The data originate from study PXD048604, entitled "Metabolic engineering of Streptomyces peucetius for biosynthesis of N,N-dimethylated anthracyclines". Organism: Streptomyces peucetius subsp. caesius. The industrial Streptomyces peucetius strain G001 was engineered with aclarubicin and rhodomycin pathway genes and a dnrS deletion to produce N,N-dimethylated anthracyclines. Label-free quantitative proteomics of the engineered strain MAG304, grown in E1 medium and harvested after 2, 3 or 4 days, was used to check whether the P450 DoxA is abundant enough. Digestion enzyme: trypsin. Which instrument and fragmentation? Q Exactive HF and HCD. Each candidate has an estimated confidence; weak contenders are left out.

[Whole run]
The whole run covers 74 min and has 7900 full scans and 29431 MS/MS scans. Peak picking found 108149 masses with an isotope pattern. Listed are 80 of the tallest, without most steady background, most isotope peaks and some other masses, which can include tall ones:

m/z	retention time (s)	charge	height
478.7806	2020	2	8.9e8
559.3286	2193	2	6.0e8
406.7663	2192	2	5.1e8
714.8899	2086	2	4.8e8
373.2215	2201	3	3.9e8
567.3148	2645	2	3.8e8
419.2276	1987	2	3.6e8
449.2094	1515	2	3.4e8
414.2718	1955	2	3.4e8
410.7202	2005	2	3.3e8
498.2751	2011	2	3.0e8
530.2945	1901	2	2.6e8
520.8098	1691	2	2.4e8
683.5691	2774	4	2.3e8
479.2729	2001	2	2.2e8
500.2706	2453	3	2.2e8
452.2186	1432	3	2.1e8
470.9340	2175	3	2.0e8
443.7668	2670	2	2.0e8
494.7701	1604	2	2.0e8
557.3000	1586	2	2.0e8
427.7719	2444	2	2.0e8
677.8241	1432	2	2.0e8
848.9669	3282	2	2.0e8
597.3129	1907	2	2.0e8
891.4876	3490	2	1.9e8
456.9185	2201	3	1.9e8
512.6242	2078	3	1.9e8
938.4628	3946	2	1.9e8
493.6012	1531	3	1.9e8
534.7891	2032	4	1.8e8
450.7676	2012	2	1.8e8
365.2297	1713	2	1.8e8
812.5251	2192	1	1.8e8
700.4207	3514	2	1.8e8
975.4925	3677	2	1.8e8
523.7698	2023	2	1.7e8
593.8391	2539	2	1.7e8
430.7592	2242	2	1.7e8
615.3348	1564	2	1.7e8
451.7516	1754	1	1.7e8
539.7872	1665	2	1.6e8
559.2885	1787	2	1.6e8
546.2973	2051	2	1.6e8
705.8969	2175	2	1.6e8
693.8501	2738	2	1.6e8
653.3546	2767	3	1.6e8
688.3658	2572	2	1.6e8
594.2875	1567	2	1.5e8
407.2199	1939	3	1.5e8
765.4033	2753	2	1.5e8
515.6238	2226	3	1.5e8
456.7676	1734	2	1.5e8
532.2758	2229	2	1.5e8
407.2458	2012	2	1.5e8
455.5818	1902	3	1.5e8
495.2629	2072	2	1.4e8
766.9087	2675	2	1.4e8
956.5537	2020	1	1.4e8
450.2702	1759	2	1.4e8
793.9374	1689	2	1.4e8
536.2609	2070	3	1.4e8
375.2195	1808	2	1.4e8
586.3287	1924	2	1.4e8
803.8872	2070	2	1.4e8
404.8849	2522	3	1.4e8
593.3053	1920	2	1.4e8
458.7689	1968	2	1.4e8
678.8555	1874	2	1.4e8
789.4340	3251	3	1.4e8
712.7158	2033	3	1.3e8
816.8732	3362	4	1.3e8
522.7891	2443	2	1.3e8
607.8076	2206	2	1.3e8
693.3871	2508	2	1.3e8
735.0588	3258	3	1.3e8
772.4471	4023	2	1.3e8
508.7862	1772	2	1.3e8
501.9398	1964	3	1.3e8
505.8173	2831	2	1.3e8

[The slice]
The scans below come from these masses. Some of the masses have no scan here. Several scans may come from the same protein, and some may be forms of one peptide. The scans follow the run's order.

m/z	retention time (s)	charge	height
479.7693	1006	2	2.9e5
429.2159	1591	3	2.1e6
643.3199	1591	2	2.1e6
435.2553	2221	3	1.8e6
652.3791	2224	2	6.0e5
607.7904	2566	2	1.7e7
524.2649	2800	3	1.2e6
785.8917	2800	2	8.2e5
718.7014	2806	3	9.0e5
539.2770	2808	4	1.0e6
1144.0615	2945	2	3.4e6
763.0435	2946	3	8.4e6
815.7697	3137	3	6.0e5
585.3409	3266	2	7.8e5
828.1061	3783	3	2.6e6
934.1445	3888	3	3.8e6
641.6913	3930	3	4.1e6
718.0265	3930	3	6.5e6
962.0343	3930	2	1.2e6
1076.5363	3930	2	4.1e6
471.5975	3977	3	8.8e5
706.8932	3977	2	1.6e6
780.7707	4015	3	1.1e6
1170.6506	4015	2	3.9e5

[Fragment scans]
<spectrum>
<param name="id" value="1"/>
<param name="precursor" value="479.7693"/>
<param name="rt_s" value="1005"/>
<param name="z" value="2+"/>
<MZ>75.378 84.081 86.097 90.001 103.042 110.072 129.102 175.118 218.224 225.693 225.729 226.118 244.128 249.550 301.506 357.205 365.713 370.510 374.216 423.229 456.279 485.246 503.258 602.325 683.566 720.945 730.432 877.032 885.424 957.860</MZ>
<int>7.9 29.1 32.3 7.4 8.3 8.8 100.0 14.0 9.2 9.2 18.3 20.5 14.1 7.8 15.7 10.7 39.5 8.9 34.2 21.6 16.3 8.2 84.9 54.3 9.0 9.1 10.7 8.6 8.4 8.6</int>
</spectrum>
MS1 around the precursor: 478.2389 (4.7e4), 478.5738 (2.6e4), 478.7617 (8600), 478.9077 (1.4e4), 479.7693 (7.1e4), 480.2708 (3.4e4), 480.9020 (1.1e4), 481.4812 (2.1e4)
Sequences that fit:
1) LDKVEGAAR | 99%
Source protein: Aconitate hydratase (acnA, A0ABY6IE04)
Explained peaks:
175.12 → y1
374.22 → y4
503.26 → y5
602.33 → y6
730.43 → y7
365.71 → y7++
423.23 → y8++
456.28 → b4
485.25 → y5-H2O
357.21 → y7-NH3++
244.13 → int(DK)
84.08 → imm K-NH3
86.10 → imm L/I

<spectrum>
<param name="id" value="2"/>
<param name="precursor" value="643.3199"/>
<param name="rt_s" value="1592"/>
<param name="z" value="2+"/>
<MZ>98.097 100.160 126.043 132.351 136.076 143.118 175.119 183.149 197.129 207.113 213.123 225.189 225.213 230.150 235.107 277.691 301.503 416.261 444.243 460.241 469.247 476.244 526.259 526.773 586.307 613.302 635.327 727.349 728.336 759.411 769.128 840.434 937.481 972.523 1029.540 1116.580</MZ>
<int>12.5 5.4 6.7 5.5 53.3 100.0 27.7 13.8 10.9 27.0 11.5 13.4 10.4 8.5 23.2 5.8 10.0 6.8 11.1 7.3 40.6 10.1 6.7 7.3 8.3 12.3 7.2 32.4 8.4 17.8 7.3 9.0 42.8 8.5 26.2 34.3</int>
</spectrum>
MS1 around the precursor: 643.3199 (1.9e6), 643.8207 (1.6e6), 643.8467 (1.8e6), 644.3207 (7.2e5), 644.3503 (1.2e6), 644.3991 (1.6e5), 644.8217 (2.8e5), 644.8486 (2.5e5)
Sequences that fit:
1) YANPLNHATER | 99%
Source protein: Putative cytochrome P450 (cyp0908, Q70AR6)
Explained peaks:
175.12 → y1
476.24 → y4
613.30 → y5
727.35 → y6
840.43 → y7
937.48 → y8
469.25 → y8++
526.26 → y9++
235.11 → b2
460.24 → y8-H2O++
207.11 → a2
136.08 → imm Y

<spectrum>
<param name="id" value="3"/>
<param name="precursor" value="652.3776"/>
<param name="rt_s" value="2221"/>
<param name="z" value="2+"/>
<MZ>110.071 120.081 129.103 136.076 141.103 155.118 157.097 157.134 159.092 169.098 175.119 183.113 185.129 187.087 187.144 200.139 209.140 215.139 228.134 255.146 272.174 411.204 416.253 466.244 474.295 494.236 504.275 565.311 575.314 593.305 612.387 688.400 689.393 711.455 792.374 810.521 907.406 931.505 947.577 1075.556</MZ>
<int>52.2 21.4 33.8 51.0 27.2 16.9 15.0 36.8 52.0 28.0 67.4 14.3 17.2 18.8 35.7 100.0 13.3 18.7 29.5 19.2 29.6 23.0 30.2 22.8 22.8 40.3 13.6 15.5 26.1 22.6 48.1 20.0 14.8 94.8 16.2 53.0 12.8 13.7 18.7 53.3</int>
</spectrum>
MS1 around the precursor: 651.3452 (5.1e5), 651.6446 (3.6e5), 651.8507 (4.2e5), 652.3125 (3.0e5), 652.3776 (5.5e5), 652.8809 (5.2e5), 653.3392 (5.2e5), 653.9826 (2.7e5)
Sequences that fit:
1) VGAEHVVGVALPR | 99%
Explained peaks:
175.12 → y1
272.17 → y2
612.39 → y6
711.46 → y7
810.52 → y8
947.58 → y9
474.30 → y9++
157.10 → b2
228.13 → b3
494.24 → b5
593.31 → b6
255.15 → y2-NH3
129.10 → a2
200.14 → a3
466.24 → a5
565.31 → a6
157.13 → int(AL-CO)
185.13 → int(AL)
110.07 → imm H

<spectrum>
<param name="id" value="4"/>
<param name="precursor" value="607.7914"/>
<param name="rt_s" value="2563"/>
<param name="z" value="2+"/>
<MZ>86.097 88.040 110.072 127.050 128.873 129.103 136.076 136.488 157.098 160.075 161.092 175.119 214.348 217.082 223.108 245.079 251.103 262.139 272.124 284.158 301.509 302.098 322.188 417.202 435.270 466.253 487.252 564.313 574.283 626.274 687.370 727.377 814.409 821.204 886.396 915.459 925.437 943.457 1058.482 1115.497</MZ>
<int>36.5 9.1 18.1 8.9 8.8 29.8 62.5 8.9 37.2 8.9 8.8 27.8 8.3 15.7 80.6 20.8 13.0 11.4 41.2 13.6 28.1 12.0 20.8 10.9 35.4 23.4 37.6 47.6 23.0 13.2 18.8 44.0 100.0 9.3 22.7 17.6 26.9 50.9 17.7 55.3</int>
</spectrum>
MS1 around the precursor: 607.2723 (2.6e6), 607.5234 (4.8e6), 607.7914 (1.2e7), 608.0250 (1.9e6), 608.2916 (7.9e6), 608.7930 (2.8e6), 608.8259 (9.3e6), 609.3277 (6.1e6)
Sequences that fit:
1) VGDESYEIFR | 99%
Source protein: Aconitate hydratase (acnA, A0ABY6IE04)
Explained peaks:
175.12 → y1
322.19 → y2
435.27 → y3
564.31 → y4
727.38 → y5
814.41 → y6
943.46 → y7
1058.48 → y8
1115.50 → y9
157.10 → b2
272.12 → b3
925.44 → y7-H2O
129.10 → a2
217.08 → int(ES)
223.11 → int(SY-CO)
245.08 → int(DE)
251.10 → int(SY)
302.10 → int(GDE)
86.10 → imm L/I
88.04 → imm D
136.08 → imm Y

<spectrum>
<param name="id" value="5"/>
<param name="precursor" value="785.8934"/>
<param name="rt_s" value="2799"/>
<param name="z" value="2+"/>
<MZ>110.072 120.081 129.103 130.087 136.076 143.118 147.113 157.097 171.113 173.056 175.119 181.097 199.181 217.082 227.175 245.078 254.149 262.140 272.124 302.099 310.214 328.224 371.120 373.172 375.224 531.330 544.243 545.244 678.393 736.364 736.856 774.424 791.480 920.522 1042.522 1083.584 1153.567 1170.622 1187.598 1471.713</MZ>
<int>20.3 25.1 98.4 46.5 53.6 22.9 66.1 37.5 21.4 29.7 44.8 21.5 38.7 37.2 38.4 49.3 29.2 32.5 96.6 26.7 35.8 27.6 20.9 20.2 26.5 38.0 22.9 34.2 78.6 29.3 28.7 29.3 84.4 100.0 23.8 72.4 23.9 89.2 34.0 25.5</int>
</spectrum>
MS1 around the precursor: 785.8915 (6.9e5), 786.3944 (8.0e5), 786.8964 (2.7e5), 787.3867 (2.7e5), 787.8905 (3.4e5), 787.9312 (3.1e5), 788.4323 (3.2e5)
Relative to scan 4, the neutral mass is about 356.20 Da heavier. The peaks in common include scan 4's b2 and b3. Moved by the same mass: that scan's y1 to 531.33 (y4 here), y2 to 678.39 (y5 here), y3 to 791.48 (y6 here), y4 to 920.52 (y7 here), y5 to 1083.58 (y8 here).
Sequences that fit:
1) VGDESYEIFRLDK | 99%
Source protein: Aconitate hydratase (acnA, A0ABY6IE04)
Explained peaks:
147.11 → y1
262.14 → y2
375.22 → y3
531.33 → y4
678.39 → y5
791.48 → y6
920.52 → y7
1083.58 → y8
1170.62 → y9
1471.71 → y12
736.36 → y12++
157.10 → b2
272.12 → b3
130.09 → y1-NH3
129.10 → a2
173.06 → int(GD)
217.08 → int(ES)
245.08 → int(DE)
302.10 → int(GDE)
120.08 → imm F
136.08 → imm Y

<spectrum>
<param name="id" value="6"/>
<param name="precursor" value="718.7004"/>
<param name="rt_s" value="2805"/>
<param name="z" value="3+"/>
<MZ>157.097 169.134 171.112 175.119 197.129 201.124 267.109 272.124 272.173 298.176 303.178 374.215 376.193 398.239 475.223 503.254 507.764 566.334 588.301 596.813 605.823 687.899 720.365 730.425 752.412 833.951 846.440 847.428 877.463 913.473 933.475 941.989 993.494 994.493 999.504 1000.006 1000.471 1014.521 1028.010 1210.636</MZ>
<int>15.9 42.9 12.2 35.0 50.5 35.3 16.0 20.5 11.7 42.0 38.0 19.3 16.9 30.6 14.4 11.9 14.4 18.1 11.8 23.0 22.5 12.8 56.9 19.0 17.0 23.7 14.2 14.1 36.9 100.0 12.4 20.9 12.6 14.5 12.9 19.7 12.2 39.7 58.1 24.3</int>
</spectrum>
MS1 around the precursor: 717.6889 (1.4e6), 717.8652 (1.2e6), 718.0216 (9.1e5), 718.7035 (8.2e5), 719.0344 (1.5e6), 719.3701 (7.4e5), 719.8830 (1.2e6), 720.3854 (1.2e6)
Relative to scan 5, this peptide measures about 583.31 Da heavier. The peaks in common include scan 5's b2 and b3. Shifted by that mass, divided by the ion's charge: that scan's y1 to 730.43 (y7 here), y12++ to 1028.01 (y18++ here).
Sequences that fit:
1) VGDESYEIFRLDKVEGAAR | 99%
Source protein: Aconitate hydratase (acnA, A0ABY6IE04)
Explained peaks:
175.12 → y1
374.22 → y4
503.25 → y5
730.43 → y7
687.90 → y12++
752.41 → y13++
833.95 → y14++
877.46 → y15++
941.99 → y16++
999.50 → y17++
1028.01 → y18++
157.10 → b2
272.12 → b3
933.48 → y16-NH3++
1000.01 → y17++ isotope

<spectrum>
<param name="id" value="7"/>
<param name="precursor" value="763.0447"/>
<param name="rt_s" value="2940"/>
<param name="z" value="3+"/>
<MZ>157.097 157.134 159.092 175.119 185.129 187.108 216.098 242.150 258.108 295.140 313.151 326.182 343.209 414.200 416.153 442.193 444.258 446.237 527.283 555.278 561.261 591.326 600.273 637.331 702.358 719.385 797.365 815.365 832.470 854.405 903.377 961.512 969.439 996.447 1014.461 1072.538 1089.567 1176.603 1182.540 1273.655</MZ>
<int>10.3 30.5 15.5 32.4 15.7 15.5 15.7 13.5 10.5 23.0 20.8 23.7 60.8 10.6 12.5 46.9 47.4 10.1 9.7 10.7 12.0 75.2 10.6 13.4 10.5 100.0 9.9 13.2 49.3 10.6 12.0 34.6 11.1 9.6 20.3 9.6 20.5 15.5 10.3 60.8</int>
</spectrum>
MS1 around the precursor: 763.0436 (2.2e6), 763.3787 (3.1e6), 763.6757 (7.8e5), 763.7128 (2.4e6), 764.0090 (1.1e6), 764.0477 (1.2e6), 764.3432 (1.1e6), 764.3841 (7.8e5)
Sequences that fit:
1) ALGGWDSQAQPSQEIQFTPAR | 99%
Source protein: Aconitate hydratase (acnA, A0ABY6IE04)
Explained peaks:
175.12 → y1
343.21 → y3
444.26 → y4
591.33 → y5
719.39 → y6
832.47 → y7
961.51 → y8
1089.57 → y9
1176.60 → y10
1273.66 → y11
637.33 → y11++
185.13 → b2
242.15 → b3
600.27 → b6
815.37 → b8
1014.46 → b10
326.18 → y3-NH3
702.36 → y6-NH3
1072.54 → y9-NH3
797.37 → b8-H2O
996.45 → b10-H2O
157.13 → a2
216.10 → int(SQ)
258.11 → int(QE)
295.14 → int(QPS-H2O)
313.15 → int(QPS)
442.19 → int(PSQE)
555.28 → int(PSQEI)
159.09 → imm W

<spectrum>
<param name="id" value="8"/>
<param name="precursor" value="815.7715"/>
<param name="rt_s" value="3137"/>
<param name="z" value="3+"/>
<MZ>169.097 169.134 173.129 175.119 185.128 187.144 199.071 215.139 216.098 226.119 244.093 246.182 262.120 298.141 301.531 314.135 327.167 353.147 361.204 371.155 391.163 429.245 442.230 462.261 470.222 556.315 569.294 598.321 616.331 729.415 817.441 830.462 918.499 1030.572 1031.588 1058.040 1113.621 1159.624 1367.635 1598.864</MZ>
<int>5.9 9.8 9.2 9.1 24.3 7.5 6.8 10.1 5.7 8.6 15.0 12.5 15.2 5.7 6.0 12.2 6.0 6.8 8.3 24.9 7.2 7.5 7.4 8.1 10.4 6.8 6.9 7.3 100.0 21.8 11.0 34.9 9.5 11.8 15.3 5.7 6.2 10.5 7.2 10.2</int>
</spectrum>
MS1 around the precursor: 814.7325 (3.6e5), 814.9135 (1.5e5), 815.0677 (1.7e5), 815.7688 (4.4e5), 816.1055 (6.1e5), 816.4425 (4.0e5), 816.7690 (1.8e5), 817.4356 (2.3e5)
Sequences that fit:
1) AIFNEGSKPQTLESITLPGTDVK | 90%
Explained peaks:
246.18 → y2
462.26 → y4
616.33 → y6
729.42 → y7
830.46 → y8
1030.57 → y10
1159.62 → y11
1598.86 → y15
185.13 → b2
598.32 → y6-H2O
187.14 → int(TL-CO)
215.14 → int(TL)
216.10 → int(NE-CO)
226.12 → int(PQ)
244.09 → int(NE)
262.12 → int(FN)
327.17 → int(PQT)
371.16 → int(PGTD)
391.16 → int(FNE)
470.22 → int(PGTDV)
569.29 → int(PQTLE)

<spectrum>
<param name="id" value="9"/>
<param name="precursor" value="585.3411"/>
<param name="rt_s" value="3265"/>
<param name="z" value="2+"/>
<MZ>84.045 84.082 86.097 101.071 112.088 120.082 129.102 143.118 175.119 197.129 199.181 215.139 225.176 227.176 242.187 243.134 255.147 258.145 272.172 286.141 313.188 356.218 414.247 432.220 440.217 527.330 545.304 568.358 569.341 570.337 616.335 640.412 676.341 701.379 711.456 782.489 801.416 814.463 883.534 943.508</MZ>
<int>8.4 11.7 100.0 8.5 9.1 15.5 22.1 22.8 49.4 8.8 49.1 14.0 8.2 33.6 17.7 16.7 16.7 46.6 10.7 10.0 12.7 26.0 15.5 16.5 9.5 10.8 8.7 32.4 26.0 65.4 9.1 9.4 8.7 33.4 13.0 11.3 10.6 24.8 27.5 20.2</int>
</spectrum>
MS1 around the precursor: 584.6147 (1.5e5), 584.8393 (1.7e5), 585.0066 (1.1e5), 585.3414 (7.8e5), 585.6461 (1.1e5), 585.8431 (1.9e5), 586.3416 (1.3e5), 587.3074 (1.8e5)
Sequences that fit:
1) LLEIMPAGLGR | 99%
Explained peaks:
175.12 → y1
570.34 → y6
701.38 → y7
814.46 → y8
943.51 → y9
227.18 → b2
356.22 → b3
199.18 → a2
215.14 → int(LE-CO)
243.13 → int(LE)
84.05 → imm E-H2O
86.10 → imm L/I
112.09 → imm R-NH3

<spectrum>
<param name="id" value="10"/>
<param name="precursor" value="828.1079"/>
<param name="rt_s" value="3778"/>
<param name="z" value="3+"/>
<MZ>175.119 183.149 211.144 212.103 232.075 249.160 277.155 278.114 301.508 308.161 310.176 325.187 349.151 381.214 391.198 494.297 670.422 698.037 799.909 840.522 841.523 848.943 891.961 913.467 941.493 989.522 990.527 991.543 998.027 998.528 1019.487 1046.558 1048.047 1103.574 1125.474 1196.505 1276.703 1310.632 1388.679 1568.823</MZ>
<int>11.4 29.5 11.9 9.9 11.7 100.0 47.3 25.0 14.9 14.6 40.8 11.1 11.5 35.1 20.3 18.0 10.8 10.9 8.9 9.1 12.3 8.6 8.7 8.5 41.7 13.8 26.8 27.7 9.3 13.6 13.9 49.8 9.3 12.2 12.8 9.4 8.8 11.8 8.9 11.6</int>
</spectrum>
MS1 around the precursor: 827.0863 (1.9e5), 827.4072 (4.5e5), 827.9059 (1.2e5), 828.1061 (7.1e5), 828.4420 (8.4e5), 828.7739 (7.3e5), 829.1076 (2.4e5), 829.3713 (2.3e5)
Sequences that fit:
1) IYNPLGQQYEAVDRDLLLAYK | 99%
Explained peaks:
310.18 → y2
381.21 → y3
494.30 → y4
1568.82 → y13
848.94 → y14++
941.49 → y16++
998.03 → y17++
1046.56 → y18++
698.04 → y18+++
1103.57 → y19++
277.16 → b2
391.20 → b3
989.52 → y17-NH3++
249.16 → a2
183.15 → int(PL-CO)
211.14 → int(PL)
212.10 → int(NP)
278.11 → int(YN)
325.19 → int(NPL)
998.53 → y17++ isotope

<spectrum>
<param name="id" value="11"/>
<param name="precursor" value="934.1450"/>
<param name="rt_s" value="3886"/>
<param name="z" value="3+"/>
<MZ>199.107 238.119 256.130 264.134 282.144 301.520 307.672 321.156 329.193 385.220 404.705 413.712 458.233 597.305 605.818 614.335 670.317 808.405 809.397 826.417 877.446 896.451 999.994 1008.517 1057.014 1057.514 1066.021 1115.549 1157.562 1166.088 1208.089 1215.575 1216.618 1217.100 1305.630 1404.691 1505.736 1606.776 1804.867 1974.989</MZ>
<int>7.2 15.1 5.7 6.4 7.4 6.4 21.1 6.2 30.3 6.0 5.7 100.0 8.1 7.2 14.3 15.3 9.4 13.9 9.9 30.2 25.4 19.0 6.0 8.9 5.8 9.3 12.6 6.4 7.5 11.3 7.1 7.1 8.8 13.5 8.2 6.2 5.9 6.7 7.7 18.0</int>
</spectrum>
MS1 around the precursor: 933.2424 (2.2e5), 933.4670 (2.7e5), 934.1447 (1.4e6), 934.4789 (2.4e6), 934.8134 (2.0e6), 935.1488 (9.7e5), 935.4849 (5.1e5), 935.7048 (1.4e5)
Sequences that fit:
1) LGPTTTVDEALTYIDRLDPDREPGR | 90%
Explained peaks:
329.19 → y3
458.23 → y4
614.34 → y5
307.67 → y5++
826.42 → y7
413.71 → y7++
605.82 → y10++
1008.52 → y17++
1066.02 → y18++
1115.55 → y19++
1166.09 → y20++
1216.62 → y21++
877.45 → y23+++
896.45 → y24+++
1974.99 → b18
597.31 → y5-NH3
808.41 → y7-H2O
809.40 → y7-NH3
404.71 → y7-H2O++
999.99 → y17-NH3++
1057.01 → y18-H2O++
1057.51 → y18-NH3++
1157.56 → y20-NH3++
1208.09 → y21-NH3++
199.11 → int(PT)
238.12 → int(GPT-H2O)
256.13 → int(GPT)
385.22 → int(IDR)

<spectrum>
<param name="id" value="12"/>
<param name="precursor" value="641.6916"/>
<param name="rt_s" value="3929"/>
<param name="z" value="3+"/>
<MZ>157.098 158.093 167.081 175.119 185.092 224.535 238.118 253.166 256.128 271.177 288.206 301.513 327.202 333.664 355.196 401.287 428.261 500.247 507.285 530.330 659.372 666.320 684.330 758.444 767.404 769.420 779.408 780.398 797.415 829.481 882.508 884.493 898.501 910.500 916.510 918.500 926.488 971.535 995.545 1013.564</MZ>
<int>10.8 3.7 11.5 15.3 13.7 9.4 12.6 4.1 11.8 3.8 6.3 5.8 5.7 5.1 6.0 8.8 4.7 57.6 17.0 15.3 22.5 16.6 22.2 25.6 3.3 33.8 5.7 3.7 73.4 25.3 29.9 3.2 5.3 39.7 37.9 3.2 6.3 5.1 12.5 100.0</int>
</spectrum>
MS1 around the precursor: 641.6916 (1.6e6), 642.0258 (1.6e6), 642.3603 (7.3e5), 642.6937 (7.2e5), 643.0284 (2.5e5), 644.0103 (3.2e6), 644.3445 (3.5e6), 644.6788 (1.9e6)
Sequences that fit:
1) LRDDPSLLPSAVEELLR | 99%
Source protein: Putative cytochrome P450 (cyp0908, Q70AR6)
Explained peaks:
175.12 → y1
288.21 → y2
401.29 → y3
530.33 → y4
659.37 → y5
758.44 → y6
829.48 → y7
916.51 → y8
1013.56 → y9
507.29 → y9++
500.25 → b4
684.33 → b6
797.42 → b7
910.50 → b8
158.09 → y1-NH3
271.18 → y2-NH3
898.50 → y8-H2O
995.55 → y9-H2O
253.17 → b2-NH3
666.32 → b6-H2O
333.66 → b6-H2O++
779.41 → b7-H2O
769.42 → a7
882.51 → a8
157.10 → int(PS-CO)
167.08 → int(PS-H2O)
185.09 → int(PS)
238.12 → int(PSA-H2O)
256.13 → int(PSA)
355.20 → int(PSAV)

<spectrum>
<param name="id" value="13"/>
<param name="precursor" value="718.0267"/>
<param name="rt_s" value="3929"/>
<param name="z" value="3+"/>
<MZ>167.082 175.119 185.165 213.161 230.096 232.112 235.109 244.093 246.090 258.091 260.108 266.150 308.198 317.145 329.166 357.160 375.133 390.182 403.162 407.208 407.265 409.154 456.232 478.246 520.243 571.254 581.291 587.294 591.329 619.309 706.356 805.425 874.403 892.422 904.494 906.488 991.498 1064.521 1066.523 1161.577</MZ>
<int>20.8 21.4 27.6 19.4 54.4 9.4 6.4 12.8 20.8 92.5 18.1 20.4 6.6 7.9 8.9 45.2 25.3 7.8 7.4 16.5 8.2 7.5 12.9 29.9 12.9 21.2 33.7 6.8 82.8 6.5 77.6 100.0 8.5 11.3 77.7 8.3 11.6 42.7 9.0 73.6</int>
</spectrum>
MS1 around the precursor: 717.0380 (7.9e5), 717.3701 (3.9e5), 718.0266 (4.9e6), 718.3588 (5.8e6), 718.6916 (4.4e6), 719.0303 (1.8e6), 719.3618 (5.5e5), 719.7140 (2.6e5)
Sequences that fit:
1) VIMQDFTGVPC[+57.0215]VVDLATMR | 99%
Source protein: Aconitate hydratase (acnA, A0ABY6IE04)
Explained peaks:
175.12 → y1
407.21 → y3
478.25 → y4
591.33 → y5
706.36 → y6
805.43 → y7
904.49 → y8
1064.52 → y9
1161.58 → y10
581.29 → y10++
213.16 → b2
892.42 → b8
991.50 → b9
390.18 → y3-NH3
185.17 → a2
230.10 → int(PC[+57.0215]-CO)
232.11 → int(MQ-CO)
244.09 → int(QD)
258.09 → int(PC[+57.0215])
260.11 → int(MQ)
357.16 → int(VPC[+57.0215])
375.13 → int(MQD)
571.25 → int(PC[+57.0215]VVD)

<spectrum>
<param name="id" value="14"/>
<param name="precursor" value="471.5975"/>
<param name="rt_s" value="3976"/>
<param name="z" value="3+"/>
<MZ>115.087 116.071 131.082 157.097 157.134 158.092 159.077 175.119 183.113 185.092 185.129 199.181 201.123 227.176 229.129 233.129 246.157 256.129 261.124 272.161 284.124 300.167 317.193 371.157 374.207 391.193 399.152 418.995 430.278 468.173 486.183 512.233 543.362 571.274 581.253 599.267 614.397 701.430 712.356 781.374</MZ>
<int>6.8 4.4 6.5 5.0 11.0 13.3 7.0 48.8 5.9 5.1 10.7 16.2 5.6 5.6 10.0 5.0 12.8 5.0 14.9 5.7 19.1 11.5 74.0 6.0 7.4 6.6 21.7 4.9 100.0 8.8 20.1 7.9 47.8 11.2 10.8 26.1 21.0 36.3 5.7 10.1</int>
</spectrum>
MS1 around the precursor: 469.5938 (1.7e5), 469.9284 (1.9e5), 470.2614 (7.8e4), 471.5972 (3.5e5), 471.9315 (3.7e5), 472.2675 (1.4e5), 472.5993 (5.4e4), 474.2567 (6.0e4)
Sequences that fit:
1) SPADDLLSALIAAR | 99%
Source protein: Putative cytochrome P450 (cyp0908, Q70AR6)
Explained peaks:
175.12 → y1
246.16 → y2
317.19 → y3
430.28 → y4
543.36 → y5
614.40 → y6
701.43 → y7
185.09 → b2
256.13 → b3
371.16 → b4
486.18 → b5
599.27 → b6
712.36 → b7
158.09 → y1-NH3
229.13 → y2-NH3
300.17 → y3-NH3
468.17 → b5-H2O
581.25 → b6-H2O
781.37 → b8-H2O
157.10 → a2
571.27 → a6
131.08 → int(SA-CO)
157.13 → int(AL-CO)
159.08 → int(SA)
183.11 → int(LS-H2O)
185.13 → int(AL)
199.18 → int(LL-CO)
201.12 → int(LS)
227.18 → int(LL)
272.16 → int(LSA)
284.12 → int(PAD)
399.15 → int(PADD)
512.23 → int(PADDL)

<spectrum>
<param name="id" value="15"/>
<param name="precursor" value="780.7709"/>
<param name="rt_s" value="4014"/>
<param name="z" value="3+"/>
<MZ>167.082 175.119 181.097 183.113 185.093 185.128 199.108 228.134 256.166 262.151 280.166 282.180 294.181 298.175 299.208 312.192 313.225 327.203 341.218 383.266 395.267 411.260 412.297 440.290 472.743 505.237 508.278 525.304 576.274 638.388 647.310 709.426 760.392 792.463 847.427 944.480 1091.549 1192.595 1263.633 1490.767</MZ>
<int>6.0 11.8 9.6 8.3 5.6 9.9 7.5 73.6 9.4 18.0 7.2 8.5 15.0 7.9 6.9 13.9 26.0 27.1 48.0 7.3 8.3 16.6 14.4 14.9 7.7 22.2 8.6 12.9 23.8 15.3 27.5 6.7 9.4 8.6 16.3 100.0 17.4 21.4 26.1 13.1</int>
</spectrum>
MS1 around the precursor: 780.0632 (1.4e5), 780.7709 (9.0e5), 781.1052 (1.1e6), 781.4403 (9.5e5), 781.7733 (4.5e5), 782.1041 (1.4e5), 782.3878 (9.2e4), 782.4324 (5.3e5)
Sequences that fit:
1) GVAIVPTLVNIATFPSLAAGGESR | 99%
Explained peaks:
175.12 → y1
262.15 → y2
505.24 → y5
576.27 → y6
647.31 → y7
760.39 → y8
847.43 → y9
944.48 → y10
472.74 → y10++
1091.55 → y11
1192.60 → y12
1263.63 → y13
1490.77 → y15
228.13 → b3
341.22 → b4
440.29 → b5
638.39 → b7
313.23 → a4
167.08 → int(PS-H2O)
181.10 → int(PT-H2O)
185.09 → int(PS)
185.13 → int(AI)
199.11 → int(PT)
256.17 → int(LAA)
280.17 → int(VPT-H2O)
294.18 → int(PTL-H2O)
298.18 → int(VPT)
312.19 → int(PTL)
327.20 → int(LVN)
383.27 → int(VAIV)
411.26 → int(IVPT)
525.30 → int(PTLVN)

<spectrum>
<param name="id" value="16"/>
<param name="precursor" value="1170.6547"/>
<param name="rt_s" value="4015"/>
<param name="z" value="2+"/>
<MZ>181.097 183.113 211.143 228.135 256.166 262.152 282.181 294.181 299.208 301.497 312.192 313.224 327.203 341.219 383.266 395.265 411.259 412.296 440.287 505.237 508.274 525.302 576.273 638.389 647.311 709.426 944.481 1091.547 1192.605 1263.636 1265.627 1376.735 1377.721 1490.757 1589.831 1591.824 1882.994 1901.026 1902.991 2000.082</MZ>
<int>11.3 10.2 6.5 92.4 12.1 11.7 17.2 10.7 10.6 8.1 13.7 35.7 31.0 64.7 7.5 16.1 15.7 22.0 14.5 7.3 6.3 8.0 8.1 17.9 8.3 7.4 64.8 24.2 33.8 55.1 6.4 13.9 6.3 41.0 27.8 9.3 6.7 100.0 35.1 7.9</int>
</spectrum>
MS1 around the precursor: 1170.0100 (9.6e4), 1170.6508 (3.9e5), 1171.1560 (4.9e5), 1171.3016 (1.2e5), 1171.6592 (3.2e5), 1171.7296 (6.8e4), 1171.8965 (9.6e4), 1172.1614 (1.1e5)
Same neutral mass as scan 15, in a different charge state and at about the same time. Recurring here: scan 15's y5, y6, y7, y10, y11, y12, y13 and y15.
Sequences that fit:
1) GVAIVPTLVNIATFPSLAAGGESR | 99%
Explained peaks:
262.15 → y2
505.24 → y5
576.27 → y6
647.31 → y7
944.48 → y10
1091.55 → y11
1192.61 → y12
1263.64 → y13
1490.76 → y15
1589.83 → y16
1901.03 → y19
2000.08 → y20
228.14 → b3
341.22 → b4
440.29 → b5
638.39 → b7
1882.99 → y19-H2O
313.22 → a4
412.30 → a5
256.17 → int(LAA)
294.18 → int(PTL-H2O)
312.19 → int(PTL)
327.20 → int(LVN)
383.27 → int(VAIV)
411.26 → int(IVPT)
525.30 → int(PTLVN)

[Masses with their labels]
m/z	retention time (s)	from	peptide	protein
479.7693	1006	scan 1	LDKVEGAAR	acnA
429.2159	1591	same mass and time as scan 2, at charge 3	YANPLNHATER	Putative cytochrome P450 (Q70AR6)
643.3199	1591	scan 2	YANPLNHATER	Putative cytochrome P450 (Q70AR6)
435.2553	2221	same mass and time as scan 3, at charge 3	VGAEHVVGVALPR	-
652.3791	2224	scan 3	VGAEHVVGVALPR	-
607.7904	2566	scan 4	VGDESYEIFR	acnA
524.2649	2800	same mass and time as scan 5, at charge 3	VGDESYEIFRLDK	acnA
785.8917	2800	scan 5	VGDESYEIFRLDK	acnA
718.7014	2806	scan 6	VGDESYEIFRLDKVEGAAR	acnA
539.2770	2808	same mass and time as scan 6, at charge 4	VGDESYEIFRLDKVEGAAR	acnA
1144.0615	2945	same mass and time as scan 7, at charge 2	ALGGWDSQAQPSQEIQFTPAR	acnA
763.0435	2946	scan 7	ALGGWDSQAQPSQEIQFTPAR	acnA
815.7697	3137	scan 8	AIFNEGSKPQTLESITLPGTDVK	-
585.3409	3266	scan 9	LLEIMPAGLGR	-
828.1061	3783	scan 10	IYNPLGQQYEAVDRDLLLAYK	-
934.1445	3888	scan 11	LGPTTTVDEALTYIDRLDPDREPGR	-
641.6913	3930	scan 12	LRDDPSLLPSAVEELLR	Putative cytochrome P450 (Q70AR6)
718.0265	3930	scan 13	VIMQDFTGVPC[+57.0215]VVDLATMR	acnA
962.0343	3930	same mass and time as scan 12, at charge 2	LRDDPSLLPSAVEELLR	Putative cytochrome P450 (Q70AR6)
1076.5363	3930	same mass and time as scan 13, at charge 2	VIMQDFTGVPC[+57.0215]VVDLATMR	acnA
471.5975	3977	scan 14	SPADDLLSALIAAR	Putative cytochrome P450 (Q70AR6)
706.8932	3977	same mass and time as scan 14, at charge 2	SPADDLLSALIAAR	Putative cytochrome P450 (Q70AR6)
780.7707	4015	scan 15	GVAIVPTLVNIATFPSLAAGGESR	-
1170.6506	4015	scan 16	GVAIVPTLVNIATFPSLAAGGESR	-

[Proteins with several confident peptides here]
- Scans 1, 4, 5, 6, 7 and 13: 6 peptides of Aconitate hydratase (acnA, A0ABY6IE04). These scans cover residues 19-37 and 65-104 of its 910 residues.
- Scans 2, 12 and 14: 3 peptides of Putative cytochrome P450 (cyp0908, Q70AR6). These scans cover residues 209-222 and 269-296 of its 441 residues.